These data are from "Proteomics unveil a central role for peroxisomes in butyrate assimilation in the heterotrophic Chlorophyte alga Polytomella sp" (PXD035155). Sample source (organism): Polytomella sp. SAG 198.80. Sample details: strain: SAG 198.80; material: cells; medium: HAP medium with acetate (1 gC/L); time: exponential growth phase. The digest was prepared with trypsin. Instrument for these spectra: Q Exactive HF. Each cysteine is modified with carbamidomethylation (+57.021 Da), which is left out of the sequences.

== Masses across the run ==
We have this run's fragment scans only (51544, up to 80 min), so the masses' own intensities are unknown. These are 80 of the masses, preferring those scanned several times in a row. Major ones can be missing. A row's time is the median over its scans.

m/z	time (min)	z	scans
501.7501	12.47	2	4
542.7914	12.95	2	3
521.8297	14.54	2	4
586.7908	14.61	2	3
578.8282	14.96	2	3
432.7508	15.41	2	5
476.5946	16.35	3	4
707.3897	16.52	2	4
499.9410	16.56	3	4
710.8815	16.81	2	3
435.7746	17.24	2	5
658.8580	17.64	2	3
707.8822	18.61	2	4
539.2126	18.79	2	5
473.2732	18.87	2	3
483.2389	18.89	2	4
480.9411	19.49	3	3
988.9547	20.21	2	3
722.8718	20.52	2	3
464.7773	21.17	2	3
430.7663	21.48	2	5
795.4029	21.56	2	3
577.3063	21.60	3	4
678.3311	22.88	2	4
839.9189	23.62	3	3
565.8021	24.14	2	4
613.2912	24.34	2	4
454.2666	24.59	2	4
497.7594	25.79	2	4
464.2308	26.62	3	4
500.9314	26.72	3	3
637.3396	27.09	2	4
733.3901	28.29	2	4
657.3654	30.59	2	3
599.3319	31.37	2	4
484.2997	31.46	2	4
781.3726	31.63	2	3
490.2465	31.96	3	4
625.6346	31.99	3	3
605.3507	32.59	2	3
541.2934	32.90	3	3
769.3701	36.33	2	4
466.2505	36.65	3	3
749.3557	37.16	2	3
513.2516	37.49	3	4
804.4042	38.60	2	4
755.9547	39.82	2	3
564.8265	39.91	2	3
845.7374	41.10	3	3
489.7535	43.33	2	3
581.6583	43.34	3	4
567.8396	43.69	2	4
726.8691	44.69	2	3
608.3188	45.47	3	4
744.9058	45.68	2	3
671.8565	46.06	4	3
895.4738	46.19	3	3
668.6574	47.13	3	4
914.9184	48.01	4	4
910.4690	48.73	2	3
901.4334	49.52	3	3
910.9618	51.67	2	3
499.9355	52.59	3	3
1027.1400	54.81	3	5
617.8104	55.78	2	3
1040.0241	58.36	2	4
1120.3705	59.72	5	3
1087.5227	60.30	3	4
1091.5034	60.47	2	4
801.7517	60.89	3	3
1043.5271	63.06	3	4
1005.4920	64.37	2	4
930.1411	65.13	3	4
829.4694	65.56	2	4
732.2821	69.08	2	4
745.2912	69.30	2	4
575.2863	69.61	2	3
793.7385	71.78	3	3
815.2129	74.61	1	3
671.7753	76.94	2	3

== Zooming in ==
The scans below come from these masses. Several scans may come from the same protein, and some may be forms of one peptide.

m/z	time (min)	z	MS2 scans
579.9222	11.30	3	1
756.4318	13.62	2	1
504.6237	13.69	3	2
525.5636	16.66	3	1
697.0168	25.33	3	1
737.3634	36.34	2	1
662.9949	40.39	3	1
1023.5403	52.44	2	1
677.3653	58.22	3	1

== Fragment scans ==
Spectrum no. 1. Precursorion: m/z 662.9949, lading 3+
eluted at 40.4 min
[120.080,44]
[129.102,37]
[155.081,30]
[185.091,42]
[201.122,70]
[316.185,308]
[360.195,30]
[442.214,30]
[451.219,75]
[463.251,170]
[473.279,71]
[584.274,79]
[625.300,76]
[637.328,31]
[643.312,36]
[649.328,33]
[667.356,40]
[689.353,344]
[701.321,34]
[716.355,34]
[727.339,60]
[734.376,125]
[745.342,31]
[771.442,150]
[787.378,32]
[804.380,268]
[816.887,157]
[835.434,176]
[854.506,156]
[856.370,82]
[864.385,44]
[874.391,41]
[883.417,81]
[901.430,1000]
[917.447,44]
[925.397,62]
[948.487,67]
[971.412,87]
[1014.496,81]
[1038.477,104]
First choice: ADGLGMTVEVLPDSEIANR
Posterior probability: 90%
Competing matches: none
Source protein: Glycine cleavage system P-protein N-terminal domain-containing protein (PPAR00522_LOCUS19934, A0A7S0VS26, Polytomella parva)
Explained peaks: y3 = 360.195, y4 = 473.279, y6 = 689.353, y7 = 804.380, y8 = 901.430, y8++ = 451.219, b8 = 745.342, b9 = 874.391, y8-H2O = 883.417, y8-H2O++ = 442.214, b8-H2O = 727.339, int. TV = 201.122

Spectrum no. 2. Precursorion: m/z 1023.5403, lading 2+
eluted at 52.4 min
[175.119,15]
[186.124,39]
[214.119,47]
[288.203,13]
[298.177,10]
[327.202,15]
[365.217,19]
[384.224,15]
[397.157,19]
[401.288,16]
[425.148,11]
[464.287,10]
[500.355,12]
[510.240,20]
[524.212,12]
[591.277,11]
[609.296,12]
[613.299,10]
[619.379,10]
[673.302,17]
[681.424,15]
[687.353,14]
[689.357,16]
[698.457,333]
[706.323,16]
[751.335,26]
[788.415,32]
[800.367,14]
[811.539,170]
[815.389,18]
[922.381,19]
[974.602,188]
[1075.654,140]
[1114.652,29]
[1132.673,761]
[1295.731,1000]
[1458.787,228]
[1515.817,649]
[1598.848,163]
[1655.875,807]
First choice: NVIGM(ox)GYYGTYLPTVILR
Posterior probability: 99%
Competing matches: none
Source protein: Glycine cleavage system P-protein N-terminal domain-containing protein (PPAR00522_LOCUS19934, A0A7S0VS26, Polytomella parva)
Explained peaks: y1 = 175.119, y2 = 288.203, y3 = 401.288, y4 = 500.355, y6 = 698.457, y7 = 811.539, y8 = 974.602, y9 = 1075.654, y10 = 1132.673, y11 = 1295.731, y12 = 1458.787, y13 = 1515.817, b2 = 214.119, b3 = 327.202, b4 = 384.224, y6-NH3 = 681.424, y10-H2O = 1114.652, y14-CH4SO = 1598.848, y15-CH4SO = 1655.875, a2 = 186.124, int. PTV = 298.177, int. GM(ox)GY = 425.148

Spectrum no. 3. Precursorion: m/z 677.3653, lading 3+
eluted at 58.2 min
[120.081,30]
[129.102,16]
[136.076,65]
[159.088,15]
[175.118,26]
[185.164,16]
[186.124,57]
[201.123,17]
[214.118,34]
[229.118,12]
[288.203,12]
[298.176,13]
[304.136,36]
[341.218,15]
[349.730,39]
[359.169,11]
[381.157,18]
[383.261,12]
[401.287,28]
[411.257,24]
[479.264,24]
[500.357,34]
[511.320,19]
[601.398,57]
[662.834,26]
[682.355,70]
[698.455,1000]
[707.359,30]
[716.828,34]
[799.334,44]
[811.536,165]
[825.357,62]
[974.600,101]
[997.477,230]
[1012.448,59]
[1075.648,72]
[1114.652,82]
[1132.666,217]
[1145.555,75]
Against scan 2, the neutral mass is about 15.99 Da lighter. The peaks in common include scan 2's y2, y3, y4, y6, y7, y8, y9 and y10.
First choice: NVIGMGYYGTYLPTVILR
Posterior probability: 99%
Competing matches: none
Source protein: Glycine cleavage system P-protein N-terminal domain-containing protein (PPAR00522_LOCUS19934, A0A7S0VS26, Polytomella parva)
Explained peaks: y1 = 175.118, y2 = 288.203, y3 = 401.287, y4 = 500.357, y5 = 601.398, y6 = 698.455, y6++ = 349.730, y7 = 811.536, y8 = 974.600, y9 = 1075.648, y10 = 1132.666, b2 = 214.118, y6-NH3++ = 341.218, y10-H2O = 1114.652, a2 = 186.124, int. TV = 201.123, int. PTV = 298.176, int. LPTV = 411.257, imm Y = 136.076

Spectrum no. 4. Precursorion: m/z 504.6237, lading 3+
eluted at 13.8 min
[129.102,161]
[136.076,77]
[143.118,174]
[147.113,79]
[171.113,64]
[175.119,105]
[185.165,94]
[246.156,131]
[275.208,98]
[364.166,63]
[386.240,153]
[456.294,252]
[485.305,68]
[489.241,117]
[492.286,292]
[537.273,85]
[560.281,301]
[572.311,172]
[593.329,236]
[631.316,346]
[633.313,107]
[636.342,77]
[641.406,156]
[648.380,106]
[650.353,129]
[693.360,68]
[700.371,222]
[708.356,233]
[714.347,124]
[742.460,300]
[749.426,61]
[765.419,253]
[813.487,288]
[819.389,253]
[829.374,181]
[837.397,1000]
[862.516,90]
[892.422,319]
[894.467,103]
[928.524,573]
First choice: VIGVSQDATGKPALR
Posterior probability: 99%
Competing matches: none
Source protein: Glycine cleavage system P-protein N-terminal domain-containing protein (PPAR00522_LOCUS19934, A0A7S0VS26, Polytomella parva)
Explained peaks: y1 = 175.119, y4 = 456.294, y6 = 641.406, y7 = 742.460, y8 = 813.487, y9 = 928.524, y11++ = 572.311, y13++ = 650.353, a2 = 185.165

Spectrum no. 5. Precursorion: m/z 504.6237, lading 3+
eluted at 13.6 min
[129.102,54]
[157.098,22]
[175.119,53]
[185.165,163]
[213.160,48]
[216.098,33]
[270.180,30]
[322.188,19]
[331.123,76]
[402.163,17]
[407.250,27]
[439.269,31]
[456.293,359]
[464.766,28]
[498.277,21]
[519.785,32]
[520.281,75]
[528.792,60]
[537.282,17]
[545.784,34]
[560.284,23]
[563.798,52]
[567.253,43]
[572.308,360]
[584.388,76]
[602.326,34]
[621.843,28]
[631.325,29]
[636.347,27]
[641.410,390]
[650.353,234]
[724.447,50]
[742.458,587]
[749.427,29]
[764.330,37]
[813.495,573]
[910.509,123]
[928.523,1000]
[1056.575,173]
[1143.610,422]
Same precursor as scan 4 and at about the same time. The peaks in common include scan 4's y1, y4, y6, y7, y8, y9, y11++ and y13++.
First choice: VIGVSQDATGKPALR
Posterior probability: 99%
Competing matches: none
Source protein: Glycine cleavage system P-protein N-terminal domain-containing protein (PPAR00522_LOCUS19934, A0A7S0VS26, Polytomella parva)
Explained peaks: y1 = 175.119, y4 = 456.293, y5 = 584.388, y6 = 641.410, y7 = 742.458, y8 = 813.495, y8++ = 407.250, y9 = 928.523, y9++ = 464.766, y11 = 1143.610, y11++ = 572.308, y12++ = 621.843, y13++ = 650.353, b2 = 213.160, b3 = 270.180, b11 = 1056.575, b11++ = 528.792, y4-NH3 = 439.269, y7-H2O = 724.447, y9-H2O = 910.509, y11-NH3++ = 563.798, b11-H2O++ = 519.785, a2 = 185.165, int. GV-CO = 129.102, int. GV = 157.098, int. SQ = 216.098, int. SQD = 331.123, int. SQDA = 402.163

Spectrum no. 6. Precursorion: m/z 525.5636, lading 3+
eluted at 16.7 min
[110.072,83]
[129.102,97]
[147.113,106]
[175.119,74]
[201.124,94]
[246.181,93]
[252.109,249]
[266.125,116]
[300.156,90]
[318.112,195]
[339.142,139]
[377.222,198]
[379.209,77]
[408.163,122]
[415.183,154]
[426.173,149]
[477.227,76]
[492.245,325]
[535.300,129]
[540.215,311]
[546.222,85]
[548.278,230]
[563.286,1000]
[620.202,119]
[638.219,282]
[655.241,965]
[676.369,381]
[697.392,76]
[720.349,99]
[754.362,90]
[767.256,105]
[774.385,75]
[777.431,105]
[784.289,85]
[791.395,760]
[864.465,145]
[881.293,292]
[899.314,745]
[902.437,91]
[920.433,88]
First choice: HNSSNDEDIADMVK
Posterior probability: 99%
Competing matches: none
Source protein: Glycine cleavage system P-protein N-terminal domain-containing protein (PPAR00522_LOCUS19934, A0A7S0VS26, Polytomella parva)
Explained peaks: y1 = 147.113, y2 = 246.181, y3 = 377.222, y4 = 492.245, y5 = 563.286, y6 = 676.369, y7 = 791.395, y8 = 920.433, b2 = 252.109, b3 = 339.142, b4 = 426.173, b5 = 540.215, b6 = 655.241, b7 = 784.289, b8 = 899.314, y1-H2O = 129.102, y8-H2O = 902.437, b4-H2O = 408.163, b6-NH3 = 638.219, b7-NH3 = 767.256, b8-H2O = 881.293, int. DIA = 300.156, int. ADM = 318.112, int. DIAD = 415.183, imm H = 110.072

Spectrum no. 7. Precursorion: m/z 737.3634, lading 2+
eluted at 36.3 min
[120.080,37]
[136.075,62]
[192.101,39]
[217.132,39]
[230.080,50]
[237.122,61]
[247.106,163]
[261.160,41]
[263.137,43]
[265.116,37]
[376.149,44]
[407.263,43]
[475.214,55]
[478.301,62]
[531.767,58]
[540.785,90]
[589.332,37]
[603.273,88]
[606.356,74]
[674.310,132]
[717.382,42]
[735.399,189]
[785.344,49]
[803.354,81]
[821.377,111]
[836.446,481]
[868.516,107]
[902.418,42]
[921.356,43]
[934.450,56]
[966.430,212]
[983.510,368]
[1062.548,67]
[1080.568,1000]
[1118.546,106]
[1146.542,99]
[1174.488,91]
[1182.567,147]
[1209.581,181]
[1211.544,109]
First choice: YTEPFTEQAFLK
Posterior probability: 99%
Competing matches: none
Source protein: Glycine cleavage system P-protein N-terminal domain-containing protein (PPAR00522_LOCUS19934, A0A7S0VS26, Polytomella parva)
Explained peaks: y3 = 407.263, y4 = 478.301, y5 = 606.356, y6 = 735.399, y7 = 836.446, y8 = 983.510, y9 = 1080.568, y9++ = 540.785, b2 = 265.116, y5-NH3 = 589.332, y6-H2O = 717.382, y9-H2O = 1062.548, b2-H2O = 247.106, b3-H2O = 376.149, a2 = 237.122, int. FL = 261.160, int. TEPF = 475.214, int. PFTEQ = 603.273, int. PFTEQA = 674.310, imm F = 120.080, imm Y = 136.075

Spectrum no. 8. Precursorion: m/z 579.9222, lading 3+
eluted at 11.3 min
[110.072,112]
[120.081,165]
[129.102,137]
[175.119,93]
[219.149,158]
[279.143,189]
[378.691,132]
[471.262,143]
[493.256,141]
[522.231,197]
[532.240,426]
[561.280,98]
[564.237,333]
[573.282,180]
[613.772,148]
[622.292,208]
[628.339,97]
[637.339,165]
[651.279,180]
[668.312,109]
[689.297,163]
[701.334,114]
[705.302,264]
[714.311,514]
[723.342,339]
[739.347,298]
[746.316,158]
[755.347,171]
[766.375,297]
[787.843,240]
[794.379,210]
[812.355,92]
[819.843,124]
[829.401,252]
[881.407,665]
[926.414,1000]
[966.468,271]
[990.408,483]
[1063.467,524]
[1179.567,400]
First choice: VFNSYHCEHEM(ox)LR
Posterior probability: 99%
Competing matches: none
Source protein: Glycine cleavage system P-protein N-terminal domain-containing protein (PPAR00522_LOCUS19934, A0A7S0VS26, Polytomella parva)
Explained peaks: y1 = 175.119, y5 = 701.334, y7 = 990.408, y8++ = 564.237, y10++ = 689.297, y11++ = 746.316, y12++ = 819.843, y5-CH4SO = 637.339, y7-CH4SO = 926.414, y8-CH4SO = 1063.467, y8-CH4SO++ = 532.240, y11-CH4SO++ = 714.311, y12-CH4SO++ = 787.843, a2 = 219.149, imm H = 110.072, imm F = 120.081
Likely interfering peptide: RREDGAAVSATEGFNR (3+), giving y5 = 622.292, y6 = 723.342, y7 = 794.379, y8 = 881.407, y12 = 1179.567

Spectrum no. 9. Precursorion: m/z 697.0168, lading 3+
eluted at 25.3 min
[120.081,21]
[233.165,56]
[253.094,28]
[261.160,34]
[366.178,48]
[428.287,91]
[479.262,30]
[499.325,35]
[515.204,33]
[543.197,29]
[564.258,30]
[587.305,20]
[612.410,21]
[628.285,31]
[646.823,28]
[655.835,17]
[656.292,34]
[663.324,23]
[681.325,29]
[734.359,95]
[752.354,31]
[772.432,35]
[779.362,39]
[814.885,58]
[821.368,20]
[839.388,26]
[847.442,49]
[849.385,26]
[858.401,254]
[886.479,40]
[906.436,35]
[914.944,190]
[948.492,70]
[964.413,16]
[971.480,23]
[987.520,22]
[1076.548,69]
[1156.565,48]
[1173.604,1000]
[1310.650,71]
First choice: FLISASCHPQTIAVCQTR
Posterior probability: 99%
Competing matches: none
Source protein: Glycine cleavage system P-protein N-terminal domain-containing protein (PPAR00522_LOCUS19934, A0A7S0VS26, Polytomella parva)
Explained peaks: y4 = 564.258, y5 = 663.324, y6 = 734.359, y7 = 847.442, y8 = 948.492, y9 = 1076.548, y10 = 1173.604, y10++ = 587.305, y11++ = 655.835, y14++ = 814.885, y15++ = 858.401, y16++ = 914.944, y17++ = 971.480, b2 = 261.160, y11-H2O++ = 646.823, y16-NH3++ = 906.436, a2 = 233.165, imm F = 120.081

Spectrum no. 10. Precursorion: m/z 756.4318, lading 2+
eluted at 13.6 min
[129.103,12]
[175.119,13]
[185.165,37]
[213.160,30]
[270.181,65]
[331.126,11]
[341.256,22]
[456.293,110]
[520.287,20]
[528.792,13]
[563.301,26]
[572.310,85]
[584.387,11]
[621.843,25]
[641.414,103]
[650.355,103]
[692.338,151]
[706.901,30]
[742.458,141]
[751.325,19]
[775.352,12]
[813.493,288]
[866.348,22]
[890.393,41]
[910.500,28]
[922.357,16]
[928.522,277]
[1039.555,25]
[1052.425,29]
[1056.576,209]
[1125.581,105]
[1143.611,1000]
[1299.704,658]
Same neutral mass as scan 4, at another charge and at about the same time. The peaks in common include scan 4's y1, y4, y6, y7, y8, y9, y11++ and y13++.
First choice: VIGVSQDATGKPALR
Posterior probability: 99%
Competing matches: none
Source protein: Glycine cleavage system P-protein N-terminal domain-containing protein (PPAR00522_LOCUS19934, A0A7S0VS26, Polytomella parva)
Explained peaks: y1 = 175.119, y4 = 456.293, y5 = 584.387, y6 = 641.414, y7 = 742.458, y8 = 813.493, y9 = 928.522, y11 = 1143.611, y11++ = 572.310, y12++ = 621.843, y13 = 1299.704, y13++ = 650.355, y14++ = 706.901, b2 = 213.160, b3 = 270.181, b11 = 1056.576, b11++ = 528.792, y11-H2O++ = 563.301, a2 = 185.165, int. SQD = 331.126

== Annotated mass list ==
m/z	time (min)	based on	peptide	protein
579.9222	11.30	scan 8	VFNSYHCEHEM(ox)LR	Glycine cleavage system P-protein N-terminal domain-containing protein (A0A7S0VS26)
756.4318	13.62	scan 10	VIGVSQDATGKPALR	Glycine cleavage system P-protein N-terminal domain-containing protein (A0A7S0VS26)
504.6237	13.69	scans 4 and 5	VIGVSQDATGKPALR	Glycine cleavage system P-protein N-terminal domain-containing protein (A0A7S0VS26)
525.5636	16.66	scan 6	HNSSNDEDIADMVK	Glycine cleavage system P-protein N-terminal domain-containing protein (A0A7S0VS26)
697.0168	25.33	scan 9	FLISASCHPQTIAVCQTR	Glycine cleavage system P-protein N-terminal domain-containing protein (A0A7S0VS26)
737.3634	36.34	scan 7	YTEPFTEQAFLK	Glycine cleavage system P-protein N-terminal domain-containing protein (A0A7S0VS26)
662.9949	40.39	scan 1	ADGLGMTVEVLPDSEIANR	Glycine cleavage system P-protein N-terminal domain-containing protein (A0A7S0VS26)
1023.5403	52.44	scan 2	NVIGM(ox)GYYGTYLPTVILR	Glycine cleavage system P-protein N-terminal domain-containing protein (A0A7S0VS26)
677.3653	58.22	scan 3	NVIGMGYYGTYLPTVILR	Glycine cleavage system P-protein N-terminal domain-containing protein (A0A7S0VS26)

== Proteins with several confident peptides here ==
- Scans 1, 2, 3, 4, 5, 6, 7, 8, 9 and 10: 7 peptides of Glycine cleavage system P-protein N-terminal domain-containing protein (PPAR00522_LOCUS19934, A0A7S0VS26, Polytomella parva). These scans cover residues 109-122, 152-163, 177-194, 266-302, 396-410 and 612-624 of its 732 residues.